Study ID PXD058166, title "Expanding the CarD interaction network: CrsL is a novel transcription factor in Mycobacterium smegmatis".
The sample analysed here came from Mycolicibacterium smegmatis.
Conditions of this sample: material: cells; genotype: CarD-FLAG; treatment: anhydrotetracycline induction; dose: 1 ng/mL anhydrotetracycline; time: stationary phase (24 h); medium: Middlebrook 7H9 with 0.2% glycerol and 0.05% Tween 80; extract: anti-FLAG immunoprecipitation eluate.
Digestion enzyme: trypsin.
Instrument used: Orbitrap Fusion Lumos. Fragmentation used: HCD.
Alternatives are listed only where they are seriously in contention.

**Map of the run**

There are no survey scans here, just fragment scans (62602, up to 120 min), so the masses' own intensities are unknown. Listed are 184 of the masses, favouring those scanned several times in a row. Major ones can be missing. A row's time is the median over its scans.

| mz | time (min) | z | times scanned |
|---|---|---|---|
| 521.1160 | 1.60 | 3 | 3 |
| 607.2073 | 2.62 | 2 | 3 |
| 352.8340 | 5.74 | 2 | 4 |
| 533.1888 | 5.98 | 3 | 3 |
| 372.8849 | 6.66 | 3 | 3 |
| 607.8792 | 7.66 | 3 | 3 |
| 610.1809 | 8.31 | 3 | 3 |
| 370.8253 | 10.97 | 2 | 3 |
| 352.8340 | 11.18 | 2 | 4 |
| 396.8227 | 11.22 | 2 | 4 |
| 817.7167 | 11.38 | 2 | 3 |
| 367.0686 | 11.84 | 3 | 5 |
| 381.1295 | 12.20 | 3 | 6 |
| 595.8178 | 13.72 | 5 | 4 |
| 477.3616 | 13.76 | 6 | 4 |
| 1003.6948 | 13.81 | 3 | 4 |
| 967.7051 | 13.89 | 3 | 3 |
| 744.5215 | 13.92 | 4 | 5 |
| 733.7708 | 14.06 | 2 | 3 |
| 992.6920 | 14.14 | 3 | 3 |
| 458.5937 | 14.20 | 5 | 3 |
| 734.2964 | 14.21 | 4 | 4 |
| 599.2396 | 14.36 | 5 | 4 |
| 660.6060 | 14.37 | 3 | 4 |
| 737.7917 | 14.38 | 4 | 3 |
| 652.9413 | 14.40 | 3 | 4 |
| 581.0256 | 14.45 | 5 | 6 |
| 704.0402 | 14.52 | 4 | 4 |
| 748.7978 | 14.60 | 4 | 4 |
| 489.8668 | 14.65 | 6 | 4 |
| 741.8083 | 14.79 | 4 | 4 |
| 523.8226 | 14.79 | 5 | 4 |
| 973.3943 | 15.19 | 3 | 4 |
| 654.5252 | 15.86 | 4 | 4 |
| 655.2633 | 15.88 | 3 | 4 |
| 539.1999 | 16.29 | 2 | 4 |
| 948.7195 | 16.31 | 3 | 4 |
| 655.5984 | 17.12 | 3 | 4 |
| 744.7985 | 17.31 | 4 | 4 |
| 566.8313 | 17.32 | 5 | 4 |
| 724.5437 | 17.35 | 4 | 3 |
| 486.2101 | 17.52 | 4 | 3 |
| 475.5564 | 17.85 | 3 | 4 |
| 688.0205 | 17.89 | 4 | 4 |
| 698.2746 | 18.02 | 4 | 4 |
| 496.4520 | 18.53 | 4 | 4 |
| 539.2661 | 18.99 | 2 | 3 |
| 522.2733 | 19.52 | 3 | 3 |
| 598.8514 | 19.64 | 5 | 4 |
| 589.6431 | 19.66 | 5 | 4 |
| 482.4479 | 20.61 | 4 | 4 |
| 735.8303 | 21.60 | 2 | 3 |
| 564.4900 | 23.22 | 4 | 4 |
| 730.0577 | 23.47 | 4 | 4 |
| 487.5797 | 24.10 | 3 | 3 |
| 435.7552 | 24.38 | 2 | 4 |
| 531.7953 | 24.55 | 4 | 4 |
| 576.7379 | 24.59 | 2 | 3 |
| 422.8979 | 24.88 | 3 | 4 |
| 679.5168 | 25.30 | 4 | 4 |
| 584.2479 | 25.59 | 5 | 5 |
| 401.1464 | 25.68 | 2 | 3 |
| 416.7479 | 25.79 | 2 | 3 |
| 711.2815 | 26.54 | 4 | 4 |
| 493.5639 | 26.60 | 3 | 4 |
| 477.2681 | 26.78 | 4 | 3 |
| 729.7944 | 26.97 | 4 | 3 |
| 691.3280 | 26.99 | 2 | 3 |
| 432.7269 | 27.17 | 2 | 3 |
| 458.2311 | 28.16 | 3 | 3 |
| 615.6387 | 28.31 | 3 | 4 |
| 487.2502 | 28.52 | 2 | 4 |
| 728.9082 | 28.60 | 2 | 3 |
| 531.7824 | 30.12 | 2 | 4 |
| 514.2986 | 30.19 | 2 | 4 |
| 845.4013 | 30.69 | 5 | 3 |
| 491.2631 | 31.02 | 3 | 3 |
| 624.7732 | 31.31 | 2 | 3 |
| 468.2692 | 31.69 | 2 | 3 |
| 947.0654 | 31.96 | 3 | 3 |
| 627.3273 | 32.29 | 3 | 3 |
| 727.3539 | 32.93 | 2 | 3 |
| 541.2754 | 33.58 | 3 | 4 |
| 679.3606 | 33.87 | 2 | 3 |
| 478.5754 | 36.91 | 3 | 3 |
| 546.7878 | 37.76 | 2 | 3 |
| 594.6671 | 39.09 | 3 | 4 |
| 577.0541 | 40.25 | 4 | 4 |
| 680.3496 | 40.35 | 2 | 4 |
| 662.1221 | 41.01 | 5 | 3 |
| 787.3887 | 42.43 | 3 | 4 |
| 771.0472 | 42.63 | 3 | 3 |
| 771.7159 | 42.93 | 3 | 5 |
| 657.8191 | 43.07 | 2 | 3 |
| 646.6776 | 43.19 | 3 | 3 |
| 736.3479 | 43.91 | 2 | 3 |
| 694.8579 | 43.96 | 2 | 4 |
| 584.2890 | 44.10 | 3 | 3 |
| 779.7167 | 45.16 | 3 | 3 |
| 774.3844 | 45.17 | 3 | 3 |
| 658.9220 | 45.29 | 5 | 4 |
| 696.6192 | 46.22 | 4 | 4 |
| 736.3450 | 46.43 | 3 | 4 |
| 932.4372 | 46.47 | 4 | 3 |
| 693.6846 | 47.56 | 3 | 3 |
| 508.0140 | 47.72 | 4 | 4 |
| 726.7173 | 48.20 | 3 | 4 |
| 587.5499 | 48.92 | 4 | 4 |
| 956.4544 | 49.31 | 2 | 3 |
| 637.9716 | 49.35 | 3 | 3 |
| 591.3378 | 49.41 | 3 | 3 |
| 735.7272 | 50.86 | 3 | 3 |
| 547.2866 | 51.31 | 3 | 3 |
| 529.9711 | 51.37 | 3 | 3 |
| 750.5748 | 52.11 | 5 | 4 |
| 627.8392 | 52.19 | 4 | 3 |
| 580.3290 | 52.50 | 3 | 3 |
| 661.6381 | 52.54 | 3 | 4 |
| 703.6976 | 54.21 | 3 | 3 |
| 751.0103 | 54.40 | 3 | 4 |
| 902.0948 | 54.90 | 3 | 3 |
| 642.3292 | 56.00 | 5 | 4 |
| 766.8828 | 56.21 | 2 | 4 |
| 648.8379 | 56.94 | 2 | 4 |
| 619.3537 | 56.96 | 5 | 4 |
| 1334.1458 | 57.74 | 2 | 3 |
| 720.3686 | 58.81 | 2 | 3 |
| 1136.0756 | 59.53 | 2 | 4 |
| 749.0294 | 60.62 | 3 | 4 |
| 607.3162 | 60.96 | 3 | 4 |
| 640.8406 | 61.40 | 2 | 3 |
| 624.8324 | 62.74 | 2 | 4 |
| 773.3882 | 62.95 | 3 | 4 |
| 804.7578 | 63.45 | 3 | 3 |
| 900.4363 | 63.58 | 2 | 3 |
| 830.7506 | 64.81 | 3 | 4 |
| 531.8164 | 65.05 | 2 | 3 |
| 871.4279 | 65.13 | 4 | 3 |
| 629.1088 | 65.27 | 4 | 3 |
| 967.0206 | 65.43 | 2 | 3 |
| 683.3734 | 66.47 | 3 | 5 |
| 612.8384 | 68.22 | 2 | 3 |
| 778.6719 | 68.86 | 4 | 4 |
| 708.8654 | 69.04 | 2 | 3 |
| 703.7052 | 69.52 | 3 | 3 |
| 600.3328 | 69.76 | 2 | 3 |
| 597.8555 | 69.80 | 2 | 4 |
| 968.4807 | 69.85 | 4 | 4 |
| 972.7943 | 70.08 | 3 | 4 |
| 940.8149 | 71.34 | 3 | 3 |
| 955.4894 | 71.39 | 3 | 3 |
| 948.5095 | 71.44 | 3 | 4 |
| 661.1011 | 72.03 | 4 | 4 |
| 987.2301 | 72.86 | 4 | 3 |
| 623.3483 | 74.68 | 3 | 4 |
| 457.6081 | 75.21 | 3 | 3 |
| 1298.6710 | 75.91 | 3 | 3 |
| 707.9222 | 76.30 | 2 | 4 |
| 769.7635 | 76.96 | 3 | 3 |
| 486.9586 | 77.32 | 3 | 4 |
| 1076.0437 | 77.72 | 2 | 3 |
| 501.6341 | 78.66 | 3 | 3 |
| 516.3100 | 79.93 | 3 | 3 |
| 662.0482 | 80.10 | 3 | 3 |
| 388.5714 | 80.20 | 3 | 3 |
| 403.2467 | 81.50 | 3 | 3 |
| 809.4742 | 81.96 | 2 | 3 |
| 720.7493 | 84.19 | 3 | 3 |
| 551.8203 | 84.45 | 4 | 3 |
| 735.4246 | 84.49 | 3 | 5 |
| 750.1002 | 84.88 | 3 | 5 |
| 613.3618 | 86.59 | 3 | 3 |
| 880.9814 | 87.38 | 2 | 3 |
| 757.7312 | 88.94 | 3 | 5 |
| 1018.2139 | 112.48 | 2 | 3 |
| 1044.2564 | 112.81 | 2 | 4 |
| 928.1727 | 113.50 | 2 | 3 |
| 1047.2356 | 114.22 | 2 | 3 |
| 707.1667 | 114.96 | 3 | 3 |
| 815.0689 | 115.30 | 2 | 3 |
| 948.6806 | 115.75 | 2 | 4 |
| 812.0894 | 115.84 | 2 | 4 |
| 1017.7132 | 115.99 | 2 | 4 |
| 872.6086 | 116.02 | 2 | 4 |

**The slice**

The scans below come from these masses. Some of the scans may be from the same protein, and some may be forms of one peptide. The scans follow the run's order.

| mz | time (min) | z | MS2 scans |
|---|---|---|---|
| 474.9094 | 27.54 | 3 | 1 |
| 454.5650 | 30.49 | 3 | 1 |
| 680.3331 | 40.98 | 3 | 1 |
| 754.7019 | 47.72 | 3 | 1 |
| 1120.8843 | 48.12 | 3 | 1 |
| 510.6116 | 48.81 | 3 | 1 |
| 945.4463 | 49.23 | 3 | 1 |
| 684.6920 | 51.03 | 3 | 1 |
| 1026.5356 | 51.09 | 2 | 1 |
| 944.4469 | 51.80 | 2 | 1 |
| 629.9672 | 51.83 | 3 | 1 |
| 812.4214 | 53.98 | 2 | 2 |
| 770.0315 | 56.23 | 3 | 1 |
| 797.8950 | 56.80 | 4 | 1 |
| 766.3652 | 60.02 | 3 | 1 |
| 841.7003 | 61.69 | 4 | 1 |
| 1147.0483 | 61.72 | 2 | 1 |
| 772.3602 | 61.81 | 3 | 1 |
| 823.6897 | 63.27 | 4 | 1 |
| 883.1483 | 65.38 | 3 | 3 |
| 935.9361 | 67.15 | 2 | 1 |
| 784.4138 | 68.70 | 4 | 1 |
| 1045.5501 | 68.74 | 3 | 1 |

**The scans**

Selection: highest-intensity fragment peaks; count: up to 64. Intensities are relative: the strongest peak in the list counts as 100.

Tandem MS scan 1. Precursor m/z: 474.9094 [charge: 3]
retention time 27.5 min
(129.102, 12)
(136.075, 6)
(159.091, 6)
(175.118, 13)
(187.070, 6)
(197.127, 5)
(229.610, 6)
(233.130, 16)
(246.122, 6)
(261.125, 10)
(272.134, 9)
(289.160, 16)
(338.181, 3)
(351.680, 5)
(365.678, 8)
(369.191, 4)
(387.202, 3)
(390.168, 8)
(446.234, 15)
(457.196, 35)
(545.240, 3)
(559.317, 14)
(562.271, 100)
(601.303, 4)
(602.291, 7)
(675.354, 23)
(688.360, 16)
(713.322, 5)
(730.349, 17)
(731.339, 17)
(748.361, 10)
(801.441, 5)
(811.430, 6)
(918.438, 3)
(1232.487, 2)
Labelled peaks:
mz,ion
175.12,y1 +R
289.16,y2 +N
562.27,y4 +SW
675.35,y5 +L
338.18,y5++
918.44,y8 +GGE
748.36,b7
272.13,y2-NH3
229.61,y3-NH3++
545.24,y4-NH3
387.20,b3-NH3
601.30,b6-H2O
602.29,b6-NH3
730.35,b7-H2O
731.34,b7-NH3
365.68,b7-H2O++
187.07,int. GE
159.09,imm. W
Peptide: QKFTGGELSWNR - 90%

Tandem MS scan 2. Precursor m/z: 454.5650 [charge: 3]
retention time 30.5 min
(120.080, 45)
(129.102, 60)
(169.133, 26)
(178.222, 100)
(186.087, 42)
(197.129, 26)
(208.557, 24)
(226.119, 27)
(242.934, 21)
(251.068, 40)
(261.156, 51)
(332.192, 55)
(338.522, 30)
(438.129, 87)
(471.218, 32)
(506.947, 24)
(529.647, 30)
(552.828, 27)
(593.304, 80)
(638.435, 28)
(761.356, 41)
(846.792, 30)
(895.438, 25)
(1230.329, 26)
Labelled peaks:
mz,ion
261.16,y3 +GGK
332.19,y4 +A
593.30,y6 +NF
471.22,b6
129.10,y1-H2O
761.36,y8-NH3
186.09,int. AGG
120.08,imm. F
Peptide: IGDAGGLGQNFAGGK - 90%

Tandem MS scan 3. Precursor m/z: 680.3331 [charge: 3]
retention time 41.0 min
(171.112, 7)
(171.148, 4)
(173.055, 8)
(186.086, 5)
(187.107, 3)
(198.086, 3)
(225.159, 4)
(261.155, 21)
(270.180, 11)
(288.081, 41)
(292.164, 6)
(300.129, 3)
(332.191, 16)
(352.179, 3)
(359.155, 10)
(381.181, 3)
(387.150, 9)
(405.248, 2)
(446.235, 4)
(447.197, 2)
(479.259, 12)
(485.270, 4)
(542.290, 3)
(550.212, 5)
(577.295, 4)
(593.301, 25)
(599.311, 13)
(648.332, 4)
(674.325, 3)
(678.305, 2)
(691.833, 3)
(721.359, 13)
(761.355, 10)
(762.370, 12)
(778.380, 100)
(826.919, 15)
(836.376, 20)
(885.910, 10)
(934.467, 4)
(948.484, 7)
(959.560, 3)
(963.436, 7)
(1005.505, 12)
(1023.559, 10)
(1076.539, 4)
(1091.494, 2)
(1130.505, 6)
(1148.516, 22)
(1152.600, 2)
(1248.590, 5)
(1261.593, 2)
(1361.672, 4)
Relative to scan 2, the neutral mass is about 677.30 Da heavier. Shared peaks include scan 2's y3, y4 and y6. Shifted by that mass: scan 2's b6 to 1148.52 (b12 here).
Labelled peaks:
mz,ion
261.16,y3 +GGK
332.19,y4 +A
479.26,y5 +F
593.30,y6 +N
721.36,y7 +Q
778.38,y8 +G
446.24,y9++ +L
948.48,y10 +G
1005.51,y11 +G
1076.54,y12 +A
1248.59,y14 +GD
1361.67,y15 +I
826.92,y17++ +YK
173.06,b2 +DG
288.08,b3 +D
387.15,b4 +V
550.21,b5 +Y
678.31,b6 +K
963.44,b9 +IGD
1091.49,b11 +AG
1148.52,b12 +G
1261.59,b13 +L
187.11,y2-NH3
761.36,y8-NH3
381.18,y8-NH3++
1130.51,b12-H2O
359.16,a4
674.33,p-H2O+++
171.11,int. IG
186.09,int. GQ
292.16,int. YK
300.13,int. GQN
405.25,int. YKI
447.20,int. GQNF
Peptide: DGDVYKIGDAGGLGQNFAGGK - 99%

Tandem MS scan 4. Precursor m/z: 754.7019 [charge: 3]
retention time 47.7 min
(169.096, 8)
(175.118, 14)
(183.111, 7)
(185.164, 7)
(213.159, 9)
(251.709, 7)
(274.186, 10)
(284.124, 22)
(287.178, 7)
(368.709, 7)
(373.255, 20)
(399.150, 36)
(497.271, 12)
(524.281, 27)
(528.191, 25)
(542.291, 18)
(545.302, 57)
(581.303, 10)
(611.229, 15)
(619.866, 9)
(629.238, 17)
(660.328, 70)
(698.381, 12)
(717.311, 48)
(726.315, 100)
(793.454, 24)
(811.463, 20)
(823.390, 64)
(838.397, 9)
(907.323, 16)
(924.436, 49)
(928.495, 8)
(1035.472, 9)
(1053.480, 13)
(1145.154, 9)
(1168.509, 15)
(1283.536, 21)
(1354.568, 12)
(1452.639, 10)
Labelled peaks:
mz,ion
175.12,y1 +R
274.19,y2 +V
373.26,y3 +V
545.30,y5 +GD
660.33,y6 +D
823.39,y7 +Y
924.44,y8 +T
1053.48,y9 +E
1168.51,y10 +D
1283.54,y11 +D
1354.57,y12 +A
726.32,y13++ +P
542.29,b7
811.46,b10 +LGV
1035.47,y9-H2O
717.31,y13-H2O++
524.28,b7-H2O
793.45,b10-H2O
169.10,int. PA
185.16,int. VL-CO
213.16,int. VL
284.12,int. PAD
399.15,int. PADD
528.19,int. PADDE
629.24,int. PADDET
Peptide: LGGSAGVLGVPADDETYDGDVVR - 99%

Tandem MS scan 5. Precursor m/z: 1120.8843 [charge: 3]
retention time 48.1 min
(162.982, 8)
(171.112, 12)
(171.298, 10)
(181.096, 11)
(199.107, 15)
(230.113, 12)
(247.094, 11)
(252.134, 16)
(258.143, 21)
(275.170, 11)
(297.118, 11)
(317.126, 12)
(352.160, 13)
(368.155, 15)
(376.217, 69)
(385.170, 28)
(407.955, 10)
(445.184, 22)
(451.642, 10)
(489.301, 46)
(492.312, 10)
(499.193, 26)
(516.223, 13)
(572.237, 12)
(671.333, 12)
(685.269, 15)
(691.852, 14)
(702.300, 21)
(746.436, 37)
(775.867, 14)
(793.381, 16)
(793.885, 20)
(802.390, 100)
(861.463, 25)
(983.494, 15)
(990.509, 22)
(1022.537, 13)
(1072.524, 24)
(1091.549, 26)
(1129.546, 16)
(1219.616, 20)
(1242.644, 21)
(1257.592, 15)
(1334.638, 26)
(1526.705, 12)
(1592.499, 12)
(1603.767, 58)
Labelled peaks:
mz,ion
275.17,y2 +QK
376.22,y3 +T
489.30,y4 +I
746.44,y7 +GTV
861.46,y8 +D
990.51,y9 +E
1091.55,y10 +T
1219.62,y11 +Q
1334.64,y12 +D
1603.77,y15 +PTA
802.39,y15++
445.18,b5
516.22,b6 +A
702.30,b7 +W
1072.52,b10 +EKL
1129.55,b11 +G
1257.59,b13 +GA
258.14,y2-NH3
793.38,y15-H2O++
793.89,y15-NH3++
499.19,b6-NH3
685.27,b7-NH3
171.11,int. LG
181.10,int. PT-H2O
199.11,int. PT
230.11,int. QT
317.13,int. AMN
385.17,int. PTAD
Peptide: GAMNAAWEKLGGATGTLGAPTADQTEDGTVITQK - 90%

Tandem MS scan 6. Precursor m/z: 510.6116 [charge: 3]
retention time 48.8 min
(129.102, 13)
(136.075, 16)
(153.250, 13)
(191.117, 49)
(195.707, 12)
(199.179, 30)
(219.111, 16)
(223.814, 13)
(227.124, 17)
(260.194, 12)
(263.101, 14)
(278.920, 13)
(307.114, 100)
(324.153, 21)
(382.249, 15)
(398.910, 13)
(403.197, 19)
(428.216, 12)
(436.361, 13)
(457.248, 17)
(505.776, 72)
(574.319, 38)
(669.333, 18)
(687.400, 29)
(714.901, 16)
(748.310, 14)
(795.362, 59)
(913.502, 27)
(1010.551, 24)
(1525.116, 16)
Labelled peaks:
mz,ion
260.19,y2 +LK
574.32,y5 +ADQ
687.40,y6 +L
913.50,y8 +PE
457.25,y8++
1010.55,y9 +P
505.78,y9++
219.11,b2 +AF
129.10,y1-H2O
403.20,b4-H2O
191.12,a2
324.15,int. PPE
Peptide: AFTTVPPELADQLK - 90%

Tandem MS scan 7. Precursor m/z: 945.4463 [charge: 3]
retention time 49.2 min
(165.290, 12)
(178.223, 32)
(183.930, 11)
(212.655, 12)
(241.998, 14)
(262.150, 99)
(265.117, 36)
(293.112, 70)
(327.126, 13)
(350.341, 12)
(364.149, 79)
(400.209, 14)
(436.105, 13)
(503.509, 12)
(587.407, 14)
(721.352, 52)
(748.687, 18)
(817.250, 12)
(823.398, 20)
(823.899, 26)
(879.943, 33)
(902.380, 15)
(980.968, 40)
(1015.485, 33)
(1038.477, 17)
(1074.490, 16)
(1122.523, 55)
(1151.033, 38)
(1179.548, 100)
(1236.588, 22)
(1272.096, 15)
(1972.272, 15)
Labelled peaks:
mz,ion
262.15,y2 +SR
1015.49,y10
721.35,y14++
823.40,y16++ +GF
879.94,y17++ +L
980.97,y19++ +SD
1038.48,y20++ +D
1122.52,y22++ +PA
1151.03,y23++ +G
1179.55,y24++ +G
293.11,b2 +YE
364.15,b3 +A
265.12,a2
823.90,y16++ isotope
Peptide: YEALGGPADSDLGFPTIDEGAGRAPDSR - 90%

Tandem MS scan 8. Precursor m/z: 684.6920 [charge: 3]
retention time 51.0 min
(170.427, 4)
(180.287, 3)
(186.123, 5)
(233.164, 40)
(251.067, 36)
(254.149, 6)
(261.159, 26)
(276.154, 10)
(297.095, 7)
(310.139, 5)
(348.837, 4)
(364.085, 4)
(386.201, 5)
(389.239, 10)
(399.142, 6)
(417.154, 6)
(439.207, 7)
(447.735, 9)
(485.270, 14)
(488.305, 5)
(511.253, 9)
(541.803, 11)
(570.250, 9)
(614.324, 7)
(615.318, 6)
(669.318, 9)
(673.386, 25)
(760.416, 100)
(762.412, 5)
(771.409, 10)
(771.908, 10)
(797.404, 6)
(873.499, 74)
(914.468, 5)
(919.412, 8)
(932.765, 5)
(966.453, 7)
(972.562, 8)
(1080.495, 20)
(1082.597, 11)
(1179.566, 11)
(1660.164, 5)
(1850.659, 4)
Labelled peaks:
mz,ion
276.15,y2 +EK
389.24,y3 +L
488.31,y4 +V
673.39,y6 +GQ
760.42,y7 +S
873.50,y8 +I
972.56,y9 +V
771.41,y15++
261.16,b2 +IF
511.25,b4 +YS
966.45,b9
1080.50,b10 +N
1179.57,b11 +V
233.16,a2
386.20,int. ISGQ
570.25,int. PETGAN
771.91,y15++ isotope
Peptide: IFYSPETGANVISGQVLEK - 99%

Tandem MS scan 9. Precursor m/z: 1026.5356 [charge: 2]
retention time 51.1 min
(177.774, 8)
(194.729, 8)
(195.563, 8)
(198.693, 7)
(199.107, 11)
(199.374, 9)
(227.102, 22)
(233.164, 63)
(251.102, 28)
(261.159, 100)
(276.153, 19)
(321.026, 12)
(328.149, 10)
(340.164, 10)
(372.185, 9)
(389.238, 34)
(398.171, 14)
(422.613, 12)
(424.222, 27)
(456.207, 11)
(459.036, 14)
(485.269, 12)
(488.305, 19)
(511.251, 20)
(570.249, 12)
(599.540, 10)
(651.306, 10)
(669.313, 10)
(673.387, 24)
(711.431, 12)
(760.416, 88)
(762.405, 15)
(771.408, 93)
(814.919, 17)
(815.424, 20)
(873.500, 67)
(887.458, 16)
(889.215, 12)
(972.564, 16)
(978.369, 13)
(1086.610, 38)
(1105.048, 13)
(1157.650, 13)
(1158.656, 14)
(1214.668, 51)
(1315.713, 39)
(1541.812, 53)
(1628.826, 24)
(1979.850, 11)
The same neutral mass as scan 8, at another charge and at about the same time. Shared peaks include scan 8's y2, y3, y4, y6, y7, y8, y9 and y15++.
Labelled peaks:
mz,ion
276.15,y2 +EK
389.24,y3 +L
488.31,y4 +V
673.39,y6 +GQ
760.42,y7 +S
873.50,y8 +I
972.56,y9 +V
1086.61,y10 +N
1157.65,y11 +A
1214.67,y12 +G
1315.71,y13 +T
1541.81,y15 +PE
771.41,y15++
814.92,y16++ +S
261.16,b2 +IF
424.22,b3 +Y
511.25,b4 +S
762.41,y15-H2O++
887.46,y17-H2O++
233.16,a2
199.11,int. PE-CO
227.10,int. PE
251.10,int. YS
328.15,int. PET
372.19,int. SGQV
398.17,int. FYS
456.21,int. PETGA
570.25,int. PETGAN
815.42,y16++ isotope
1158.66,y11 isotope
Peptide: IFYSPETGANVISGQVLEK - 99%

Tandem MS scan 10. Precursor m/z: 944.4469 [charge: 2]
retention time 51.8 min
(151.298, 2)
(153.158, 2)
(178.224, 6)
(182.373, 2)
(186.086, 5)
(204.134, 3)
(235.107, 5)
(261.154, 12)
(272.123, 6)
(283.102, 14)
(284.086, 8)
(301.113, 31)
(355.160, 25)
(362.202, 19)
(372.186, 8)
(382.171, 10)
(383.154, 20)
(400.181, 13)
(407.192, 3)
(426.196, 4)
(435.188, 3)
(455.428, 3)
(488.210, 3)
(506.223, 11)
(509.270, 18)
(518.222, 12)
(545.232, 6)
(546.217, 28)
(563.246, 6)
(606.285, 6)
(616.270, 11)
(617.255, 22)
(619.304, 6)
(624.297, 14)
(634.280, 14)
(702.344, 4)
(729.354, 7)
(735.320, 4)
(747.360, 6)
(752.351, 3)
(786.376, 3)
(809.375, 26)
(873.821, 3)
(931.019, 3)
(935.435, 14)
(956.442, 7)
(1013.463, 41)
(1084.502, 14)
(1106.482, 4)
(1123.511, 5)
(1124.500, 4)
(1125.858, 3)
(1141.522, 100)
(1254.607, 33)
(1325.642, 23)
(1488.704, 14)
Labelled peaks:
mz,ion
204.13,y2 +GK
261.15,y3 +G
362.20,y4 +T
509.27,y5 +F
624.30,y6 +D
752.35,y7 +Q
809.38,y8 +G
956.44,y9 +F
1013.46,y10 +G
1084.50,y11 +A
1141.52,y12 +G
1254.61,y13 +I
1325.64,y14 +A
1488.70,y15 +Y
186.09,b2 +QG
301.11,b3 +D
400.18,b4 +V
563.25,b5 +Y
634.28,b6 +A
747.36,b7 +I
606.29,y6-H2O
1123.51,y12-H2O
1124.50,y12-NH3
283.10,b3-H2O
284.09,b3-NH3
382.17,b4-H2O
383.15,b4-NH3
545.23,b5-H2O
546.22,b5-NH3
616.27,b6-H2O
617.26,b6-NH3
729.35,b7-H2O
786.38,b8-H2O
372.19,a4
935.44,p-H2O++
235.11,int. YA
272.12,int. GDV
435.19,int. GDVY
Peptide: QGDVYAIGAGFGQDFTGGK - 99%

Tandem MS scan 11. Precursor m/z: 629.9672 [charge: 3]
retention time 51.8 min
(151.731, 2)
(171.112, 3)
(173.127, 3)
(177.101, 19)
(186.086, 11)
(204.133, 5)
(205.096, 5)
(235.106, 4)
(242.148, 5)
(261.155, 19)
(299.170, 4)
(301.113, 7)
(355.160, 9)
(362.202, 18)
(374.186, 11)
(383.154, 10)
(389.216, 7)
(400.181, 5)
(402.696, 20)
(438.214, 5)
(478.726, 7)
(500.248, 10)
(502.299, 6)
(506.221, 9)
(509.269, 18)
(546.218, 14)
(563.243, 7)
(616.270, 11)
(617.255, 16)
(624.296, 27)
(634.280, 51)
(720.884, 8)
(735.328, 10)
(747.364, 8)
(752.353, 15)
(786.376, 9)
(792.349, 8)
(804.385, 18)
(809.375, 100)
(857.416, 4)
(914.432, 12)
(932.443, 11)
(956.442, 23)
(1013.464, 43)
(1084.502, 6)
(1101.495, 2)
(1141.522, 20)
Same neutral mass as scan 10, in a different charge state and at about the same time. Recurring here: that scan's y5, y6, y7, y8, y9, y10, y11 and y12.
Labelled peaks:
mz,ion
204.13,y2 +GK
261.16,y3 +G
362.20,y4 +T
509.27,y5 +F
624.30,y6 +D
752.35,y7 +Q
809.38,y8 +G
956.44,y9 +F
478.73,y9++
1013.46,y10 +G
1084.50,y11 +A
1141.52,y12 +G
186.09,b2 +QG
301.11,b3 +D
400.18,b4 +V
563.24,b5 +Y
634.28,b6 +A
747.36,b7 +I
804.39,b8 +G
932.44,b10 +AG
735.33,y7-NH3
792.35,y8-NH3
383.15,b4-NH3
546.22,b5-NH3
616.27,b6-H2O
617.26,b6-NH3
786.38,b8-H2O
857.42,b9-H2O
914.43,b10-H2O
171.11,int. IG
177.10,int. GF-CO
205.10,int. GF
235.11,int. YA
242.15,int. AIG
299.17,int. IGAG
Peptide: QGDVYAIGAGFGQDFTGGK - 99%

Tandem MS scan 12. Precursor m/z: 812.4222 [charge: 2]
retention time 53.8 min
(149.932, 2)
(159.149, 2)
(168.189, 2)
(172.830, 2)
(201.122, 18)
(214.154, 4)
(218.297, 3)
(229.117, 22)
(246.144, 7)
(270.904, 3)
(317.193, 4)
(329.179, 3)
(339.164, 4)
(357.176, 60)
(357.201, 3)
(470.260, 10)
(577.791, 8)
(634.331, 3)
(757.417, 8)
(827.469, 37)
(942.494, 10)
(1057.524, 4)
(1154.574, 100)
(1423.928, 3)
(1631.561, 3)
Labelled peaks:
mz,ion
317.19,y3 +AAR
827.47,y9
942.49,y10 +D
1057.52,y11 +D
1154.57,y12 +P
577.79,y12++
634.33,y13++ +I
229.12,b2 +DL
357.18,b3 +Q
470.26,b4 +I
357.20,y8-NH3++
339.16,b3-H2O
201.12,a2
329.18,a3
Peptide: DLQIPDDPASAIAAAR - 90%

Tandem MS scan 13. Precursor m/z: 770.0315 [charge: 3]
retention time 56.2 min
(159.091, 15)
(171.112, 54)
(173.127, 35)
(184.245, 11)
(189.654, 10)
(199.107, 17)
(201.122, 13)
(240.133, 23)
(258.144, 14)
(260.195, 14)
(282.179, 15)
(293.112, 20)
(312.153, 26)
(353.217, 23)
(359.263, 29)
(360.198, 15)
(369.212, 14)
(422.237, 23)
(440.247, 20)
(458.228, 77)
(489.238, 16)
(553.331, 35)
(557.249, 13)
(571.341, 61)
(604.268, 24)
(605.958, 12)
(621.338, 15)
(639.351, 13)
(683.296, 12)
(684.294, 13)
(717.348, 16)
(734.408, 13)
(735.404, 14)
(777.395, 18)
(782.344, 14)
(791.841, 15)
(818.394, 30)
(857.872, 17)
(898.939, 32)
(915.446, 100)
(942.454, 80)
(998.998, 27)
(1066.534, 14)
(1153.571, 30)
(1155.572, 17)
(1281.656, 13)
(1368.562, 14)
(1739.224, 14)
Against scan 7, this peptide measures about 526.24 Da lighter. The peaks in common include that scan's b2. Moved by the same mass, divided by the ion's charge: scan 7's y10 to 489.24 (y5 here), y14++ to 458.23 (y9++ here).
Labelled peaks:
mz,ion
360.20,y4
489.24,y5 +E
604.27,y6 +D
717.35,y7 +I
818.39,y8 +T
915.45,y9 +P
458.23,y9++
293.11,b2 +YE
Peptide: YEALGGPADSDLGFPTIDEGAGR - 90%

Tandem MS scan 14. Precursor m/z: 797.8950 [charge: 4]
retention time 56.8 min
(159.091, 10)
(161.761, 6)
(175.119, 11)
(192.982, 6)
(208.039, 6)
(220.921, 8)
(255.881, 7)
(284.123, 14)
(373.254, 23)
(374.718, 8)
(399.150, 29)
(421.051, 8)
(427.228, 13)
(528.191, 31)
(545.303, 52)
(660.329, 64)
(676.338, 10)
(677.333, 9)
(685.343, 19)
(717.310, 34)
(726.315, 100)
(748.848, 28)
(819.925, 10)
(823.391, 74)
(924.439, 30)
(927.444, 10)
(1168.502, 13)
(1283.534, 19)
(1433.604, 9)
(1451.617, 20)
Against scan 4, the neutral mass is about 926.47 Da heavier. Recurring here: that scan's y3, y5, y6, y7, y8, y10, y11 and y13++.
Labelled peaks:
mz,ion
175.12,y1 +R
373.25,y3 +VV
545.30,y5 +GD
660.33,y6 +D
823.39,y7 +Y
924.44,y8 +T
1168.50,y10 +DE
1283.53,y11 +D
1451.62,y13 +PA
726.32,y13++
427.23,b5
685.34,b15++
819.93,b18++ +VLG
1433.60,y13-H2O
717.31,y13-H2O++
676.34,b15-H2O++
284.12,int. PAD
399.15,int. PADD
528.19,int. PADDE
159.09,imm. W
Peptide: GAINAAWDKLGGSAGVLGVPADDETYDGDVVR - 90%

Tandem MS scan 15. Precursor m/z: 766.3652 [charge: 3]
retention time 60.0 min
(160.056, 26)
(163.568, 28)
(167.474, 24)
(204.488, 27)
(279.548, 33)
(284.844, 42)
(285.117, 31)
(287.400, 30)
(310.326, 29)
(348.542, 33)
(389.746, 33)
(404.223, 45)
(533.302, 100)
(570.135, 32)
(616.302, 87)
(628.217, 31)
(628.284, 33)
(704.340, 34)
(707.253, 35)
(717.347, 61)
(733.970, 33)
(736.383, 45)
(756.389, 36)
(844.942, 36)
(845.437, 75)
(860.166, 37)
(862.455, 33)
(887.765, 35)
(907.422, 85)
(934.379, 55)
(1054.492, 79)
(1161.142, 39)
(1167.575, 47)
Labelled peaks:
mz,ion
404.22,y4
616.30,y6 +PD
717.35,y7 +T
907.42,y8 +W[Trp->Kynurenin]
1054.49,y9 +F
1167.58,y10 +I
934.38,b9
285.12,b3-H2O
Peptide: NSTFSAPDNPVIFW[Trp->Kynurenin]TPDTGAR - 40%

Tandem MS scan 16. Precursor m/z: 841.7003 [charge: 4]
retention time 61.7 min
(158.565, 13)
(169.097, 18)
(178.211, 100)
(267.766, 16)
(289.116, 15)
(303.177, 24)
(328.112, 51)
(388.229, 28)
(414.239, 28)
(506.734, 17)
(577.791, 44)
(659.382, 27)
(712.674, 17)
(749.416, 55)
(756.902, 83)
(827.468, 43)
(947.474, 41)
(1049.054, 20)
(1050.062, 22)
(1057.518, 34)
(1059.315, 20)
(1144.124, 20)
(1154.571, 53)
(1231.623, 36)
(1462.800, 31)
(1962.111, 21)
Against scan 12, the neutral mass is about 1739.94 Da heavier. Shared peaks include that scan's y9, y11, y12 and y12++.
Labelled peaks:
mz,ion
388.23,y4
659.38,y7 +SAI
827.47,y9 +PA
414.24,y9++
1057.52,y11 +DD
1154.57,y12 +P
577.79,y12++
749.42,b7
1049.05,b19++
328.11,int. PDD
Peptide: TKAFTTVPPELADQLKDLQIPDDPASAIAAAR - 60%

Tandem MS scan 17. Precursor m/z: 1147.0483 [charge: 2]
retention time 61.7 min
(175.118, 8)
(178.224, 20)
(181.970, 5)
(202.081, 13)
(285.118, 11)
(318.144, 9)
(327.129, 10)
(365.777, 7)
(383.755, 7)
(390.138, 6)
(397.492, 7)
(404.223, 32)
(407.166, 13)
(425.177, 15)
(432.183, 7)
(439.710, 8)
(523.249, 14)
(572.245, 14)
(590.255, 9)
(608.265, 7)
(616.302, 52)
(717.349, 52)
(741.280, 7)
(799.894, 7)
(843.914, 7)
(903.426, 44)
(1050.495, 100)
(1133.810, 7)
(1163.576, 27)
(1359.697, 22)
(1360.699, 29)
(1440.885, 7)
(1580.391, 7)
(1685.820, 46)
Labelled peaks:
mz,ion
175.12,y1 +R
404.22,y4 +TGA
616.30,y6 +PD
717.35,y7 +T
903.43,y8 +W
1050.50,y9 +F
1163.58,y10 +I
1359.70,y12 +PV
1685.82,y15 +PDN
202.08,b2 +NS
608.27,b6
285.12,b3-H2O
432.18,b4-H2O
590.26,b6-H2O
327.13,int. PDN
523.25,int. PDNPV
1360.70,y12 isotope
Peptide: NSTFSAPDNPVIFWTPDTGAR - 99%

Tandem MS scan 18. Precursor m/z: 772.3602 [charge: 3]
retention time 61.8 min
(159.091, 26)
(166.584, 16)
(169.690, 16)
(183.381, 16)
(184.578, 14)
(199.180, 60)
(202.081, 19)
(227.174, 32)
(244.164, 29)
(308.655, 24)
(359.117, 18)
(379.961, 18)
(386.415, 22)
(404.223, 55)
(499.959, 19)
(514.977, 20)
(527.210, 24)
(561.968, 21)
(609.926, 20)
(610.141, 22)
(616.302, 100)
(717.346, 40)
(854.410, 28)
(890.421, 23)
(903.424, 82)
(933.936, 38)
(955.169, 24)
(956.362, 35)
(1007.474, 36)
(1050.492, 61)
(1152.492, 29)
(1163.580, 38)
Labelled peaks:
mz,ion
404.22,y4
616.30,y6 +PD
308.66,y6++
717.35,y7 +T
903.42,y8 +W
1050.49,y9 +F
1163.58,y10 +I
854.41,y15++
202.08,b2 +NS
956.36,b9
1152.49,b11 +PV
159.09,imm. W
Peptide: NSTFSAPDNPVIFWTPDTGAR + a sodium ion in place of a proton (+21.982 Da) (site open) - 40%

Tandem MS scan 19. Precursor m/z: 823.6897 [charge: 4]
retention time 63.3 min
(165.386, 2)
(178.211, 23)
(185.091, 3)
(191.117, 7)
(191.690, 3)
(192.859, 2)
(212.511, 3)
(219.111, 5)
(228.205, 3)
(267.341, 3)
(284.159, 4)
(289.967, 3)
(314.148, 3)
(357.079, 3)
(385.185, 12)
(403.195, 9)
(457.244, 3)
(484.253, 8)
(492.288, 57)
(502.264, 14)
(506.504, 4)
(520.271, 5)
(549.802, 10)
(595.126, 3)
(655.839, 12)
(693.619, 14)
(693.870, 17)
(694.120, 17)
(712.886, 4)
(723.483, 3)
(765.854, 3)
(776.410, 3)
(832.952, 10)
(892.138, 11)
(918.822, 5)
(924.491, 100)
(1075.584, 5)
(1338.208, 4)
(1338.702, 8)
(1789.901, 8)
Labelled peaks:
mz,ion
492.29,y10++
549.80,y11++ +D
655.84,y13++ +PD
776.41,y15++ +QI
832.95,y16++ +L
892.14,y25+++
924.49,y26+++ +P
219.11,b2 +AF
520.27,b5 +TTV
403.20,b4-H2O
502.26,b5-H2O
191.12,a2
Peptide: AFTTVPPELADQLKDLQIPDDPASAIAAARR at M+1 - 85%; else AFTTVPPELADQ[Deamidated]LKDLQIPDDPASAIAAARR - 5%
The 1 Da shift has two readings: isotope or deamidation.

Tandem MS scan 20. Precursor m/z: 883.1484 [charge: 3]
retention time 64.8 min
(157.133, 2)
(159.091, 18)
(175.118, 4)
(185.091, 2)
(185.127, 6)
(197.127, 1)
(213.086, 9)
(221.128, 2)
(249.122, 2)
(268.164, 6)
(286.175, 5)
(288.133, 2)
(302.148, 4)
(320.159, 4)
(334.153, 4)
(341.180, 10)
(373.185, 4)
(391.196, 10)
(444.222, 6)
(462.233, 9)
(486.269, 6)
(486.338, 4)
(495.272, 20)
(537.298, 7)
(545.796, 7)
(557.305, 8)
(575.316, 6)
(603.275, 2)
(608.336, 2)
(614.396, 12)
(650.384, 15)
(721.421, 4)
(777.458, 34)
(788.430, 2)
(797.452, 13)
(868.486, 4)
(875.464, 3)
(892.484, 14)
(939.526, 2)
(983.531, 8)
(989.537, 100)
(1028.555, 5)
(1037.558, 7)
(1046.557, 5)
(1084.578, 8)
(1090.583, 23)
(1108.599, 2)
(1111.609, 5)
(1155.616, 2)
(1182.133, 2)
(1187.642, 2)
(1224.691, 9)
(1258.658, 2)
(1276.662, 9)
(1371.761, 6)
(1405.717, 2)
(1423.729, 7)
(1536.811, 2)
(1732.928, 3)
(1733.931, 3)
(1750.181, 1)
Labelled peaks:
mz,ion
175.12,y1 +R
486.34,y4 +VIV
614.40,y6 +GA
777.46,y7 +Y
892.48,y8 +D
989.54,y9 +P
495.27,y9++
1090.58,y10 +T
545.80,y10++
1276.66,y11 +W
1423.73,y12 +F
1536.81,y13 +I
1732.93,y15 +PV
185.13,b2 +IA
286.18,b3 +T
575.32,b6 +FAA
1111.61,b11
1224.69,b12 +I
1371.76,b13 +F
875.46,y8-NH3
1258.66,y11-H2O
1405.72,y12-H2O
268.16,b3-H2O
486.27,b5-H2O
557.31,b6-H2O
157.13,a2
185.09,int. PD-CO
197.13,int. PV
213.09,int. PD
221.13,int. TF-CO
249.12,int. TF
288.13,int. WT
302.15,int. ATF-H2O
320.16,int. ATF
334.15,int. FW
341.18,int. PDK
391.20,int. ATFA
537.30,int. PDKPV
603.28,int. PDYGAV
650.38,int. PDKPVI
159.09,imm. W
1733.93,y15 isotope
Peptide: IATFAAPDKPVIFWTPDYGAVIVR - 99%

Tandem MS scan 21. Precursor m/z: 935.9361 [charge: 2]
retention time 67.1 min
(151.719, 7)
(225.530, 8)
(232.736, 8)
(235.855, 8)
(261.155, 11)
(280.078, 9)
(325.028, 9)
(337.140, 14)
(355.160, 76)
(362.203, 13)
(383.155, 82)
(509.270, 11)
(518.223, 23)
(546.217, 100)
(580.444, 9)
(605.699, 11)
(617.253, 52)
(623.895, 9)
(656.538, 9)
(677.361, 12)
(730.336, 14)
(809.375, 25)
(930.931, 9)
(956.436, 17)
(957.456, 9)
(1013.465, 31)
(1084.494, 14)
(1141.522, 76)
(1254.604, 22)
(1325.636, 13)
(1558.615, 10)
Relative to scan 10, this peptide measures about 17.02 Da lighter. Shared peaks include that scan's y5, y8, y9, y10, y11, y12, y13 and y14. Moved by the same mass: that scan's b4 to 383.16, b5 to 546.22, b6 to 617.25, b7 to 730.34.
Labelled peaks:
mz,ion
261.16,y3 +GGK
362.20,y4 +T
509.27,y5 +F
809.38,y8 +GQD
956.44,y9 +F
1013.47,y10 +G
1084.49,y11 +A
1141.52,y12 +G
1254.60,y13 +I
1325.64,y14 +A
383.16,b4
546.22,b5 +Y
617.25,b6 +A
730.34,b7 +I
355.16,a4
518.22,a5
Peptide: [Gln->pyro-Glu]-QGDVYAIGAGFGQDFTGGK - 99%

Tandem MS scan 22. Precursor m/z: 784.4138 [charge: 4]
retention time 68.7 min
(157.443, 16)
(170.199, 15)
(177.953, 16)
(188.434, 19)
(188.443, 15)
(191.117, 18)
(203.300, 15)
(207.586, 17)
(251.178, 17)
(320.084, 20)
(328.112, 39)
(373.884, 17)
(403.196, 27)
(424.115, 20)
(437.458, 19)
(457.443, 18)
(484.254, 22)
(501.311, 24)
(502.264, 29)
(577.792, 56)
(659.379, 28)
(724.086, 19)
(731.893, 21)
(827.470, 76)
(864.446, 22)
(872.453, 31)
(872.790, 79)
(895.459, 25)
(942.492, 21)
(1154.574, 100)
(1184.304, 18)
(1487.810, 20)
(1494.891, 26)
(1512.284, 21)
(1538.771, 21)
Against scan 12, the neutral mass is about 1510.80 Da heavier. The peaks in common include that scan's y9, y10, y12 and y12++.
Labelled peaks:
mz,ion
501.31,y5
659.38,y7 +SA
827.47,y9 +PA
942.49,y10 +D
1154.57,y12 +PD
577.79,y12++
872.45,y25+++
403.20,b4-H2O
502.26,b5-H2O
191.12,a2
328.11,int. PDD
872.79,y25+++ isotope
Peptide: AFTTVPPELADQLKDLQIPDDPASAIAAAR - 60%

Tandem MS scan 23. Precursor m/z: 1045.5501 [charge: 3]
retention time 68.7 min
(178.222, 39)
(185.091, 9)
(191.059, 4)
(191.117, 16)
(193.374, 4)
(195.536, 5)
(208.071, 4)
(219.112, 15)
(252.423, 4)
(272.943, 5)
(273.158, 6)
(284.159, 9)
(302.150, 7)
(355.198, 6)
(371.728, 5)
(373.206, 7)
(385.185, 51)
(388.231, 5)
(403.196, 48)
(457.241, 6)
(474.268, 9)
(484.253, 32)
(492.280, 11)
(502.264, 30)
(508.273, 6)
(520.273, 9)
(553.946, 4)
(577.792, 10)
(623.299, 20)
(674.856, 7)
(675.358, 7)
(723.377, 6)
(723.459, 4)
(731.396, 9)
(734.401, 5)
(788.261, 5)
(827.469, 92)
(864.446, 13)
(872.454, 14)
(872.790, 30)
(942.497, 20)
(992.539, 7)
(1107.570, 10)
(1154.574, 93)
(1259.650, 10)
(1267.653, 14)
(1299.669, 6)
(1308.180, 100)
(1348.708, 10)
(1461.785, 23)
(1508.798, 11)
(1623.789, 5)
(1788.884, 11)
Compared with scan 12, this peptide measures about 1510.80 Da heavier. The peaks in common include scan 12's y9, y10, y12 and y12++.
Labelled peaks:
mz,ion
388.23,y4
827.47,y9
942.50,y10 +D
1154.57,y12 +PD
577.79,y12++
1267.65,y13 +I
1508.80,y15 +LQ
1259.65,y24++
1308.18,y25++ +P
219.11,b2 +AF
520.27,b5 +TTV
1299.67,y25-NH3++
1348.71,y26-H2O++
302.15,b3-H2O
403.20,b4-H2O
502.26,b5-H2O
191.12,a2
492.28,a5
508.27,int. PPELA
623.30,int. PPELAD
Peptide: AFTTVPPELADQLKDLQIPDDPASAIAAAR - 90%

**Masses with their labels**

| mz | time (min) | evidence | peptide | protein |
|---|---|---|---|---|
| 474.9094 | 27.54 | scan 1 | QKFTGGELSWNR | LGFP repeat protein (A0QVY4) |
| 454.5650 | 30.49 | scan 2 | IGDAGGLGQNFAGGK | LGFP repeat protein (A0QVY4) |
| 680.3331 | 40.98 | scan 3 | DGDVYKIGDAGGLGQNFAGGK | LGFP repeat protein (A0QVY4) |
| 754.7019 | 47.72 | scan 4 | LGGSAGVLGVPADDETYDGDVVR | LGFP repeat protein (A0QVY4) |
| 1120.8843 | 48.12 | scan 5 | GAMNAAWEKLGGATGTLGAPTADQTEDGTVITQK | LGFP repeat protein (A0QVY4) |
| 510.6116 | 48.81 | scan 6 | AFTTVPPELADQLK | LGFP repeat protein (A0QVY4) |
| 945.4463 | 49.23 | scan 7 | YEALGGPADSDLGFPTIDEGAGRAPDSR | LGFP repeat protein (A0QVY4) |
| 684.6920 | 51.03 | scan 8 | IFYSPETGANVISGQVLEK | LGFP repeat protein (A0QVY4) |
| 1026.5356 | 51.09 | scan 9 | IFYSPETGANVISGQVLEK | LGFP repeat protein (A0QVY4) |
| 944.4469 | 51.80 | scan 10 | QGDVYAIGAGFGQDFTGGK | LGFP repeat protein (A0QVY4) |
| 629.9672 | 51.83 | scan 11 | QGDVYAIGAGFGQDFTGGK | LGFP repeat protein (A0QVY4) |
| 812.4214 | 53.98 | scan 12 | DLQIPDDPASAIAAAR | LGFP repeat protein (A0QVY4) |
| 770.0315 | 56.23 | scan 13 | YEALGGPADSDLGFPTIDEGAGR | LGFP repeat protein (A0QVY4) |
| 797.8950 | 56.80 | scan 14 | GAINAAWDKLGGSAGVLGVPADDETYDGDVVR | LGFP repeat protein (A0QVY4) |
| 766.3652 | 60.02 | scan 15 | NSTFSAPDNPVIFW[Trp->Kynurenin]TPDTGAR (only a guess) | LGFP repeat protein (A0QVY4), if the peptide is right |
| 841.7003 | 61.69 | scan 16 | TKAFTTVPPELADQLKDLQIPDDPASAIAAAR (uncertain) | LGFP repeat protein (A0QVY4), if the peptide is right |
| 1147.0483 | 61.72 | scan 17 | NSTFSAPDNPVIFWTPDTGAR | LGFP repeat protein (A0QVY4) |
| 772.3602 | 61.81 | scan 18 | NSTFSAPDNPVIFWTPDTGAR with a sodium ion in place of a proton (+21.982 Da) (unlocalised) (only a guess) | LGFP repeat protein (A0QVY4), if the peptide is right |
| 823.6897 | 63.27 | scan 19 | AFTTVPPELADQLKDLQIPDDPASAIAAARR at M+1 | LGFP repeat protein (A0QVY4) |
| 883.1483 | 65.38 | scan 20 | IATFAAPDKPVIFWTPDYGAVIVR | LGFP repeat protein (A0QVY4) |
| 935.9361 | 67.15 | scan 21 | [Gln->pyro-Glu]-QGDVYAIGAGFGQDFTGGK | LGFP repeat protein (A0QVY4) |
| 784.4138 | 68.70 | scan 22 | AFTTVPPELADQLKDLQIPDDPASAIAAAR (uncertain) | LGFP repeat protein (A0QVY4), if the peptide is right |
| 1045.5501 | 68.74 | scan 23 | AFTTVPPELADQLKDLQIPDDPASAIAAAR | LGFP repeat protein (A0QVY4) |

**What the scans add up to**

- Scans 1, 2, 3, 4, 5, 6, 7, 8, 9, 10, 11, 12, 13, 14, 17, 19, 20, 21 and 23: 16 peptides of LGFP repeat protein (MSMEG_2739, A0QVY4). These scans cover residues 63-81, 101-149, 153-196, 200-230, 243-282 and 311-368 of its 811 residues. Scans 15, 16, 18 and 22 may belong here too.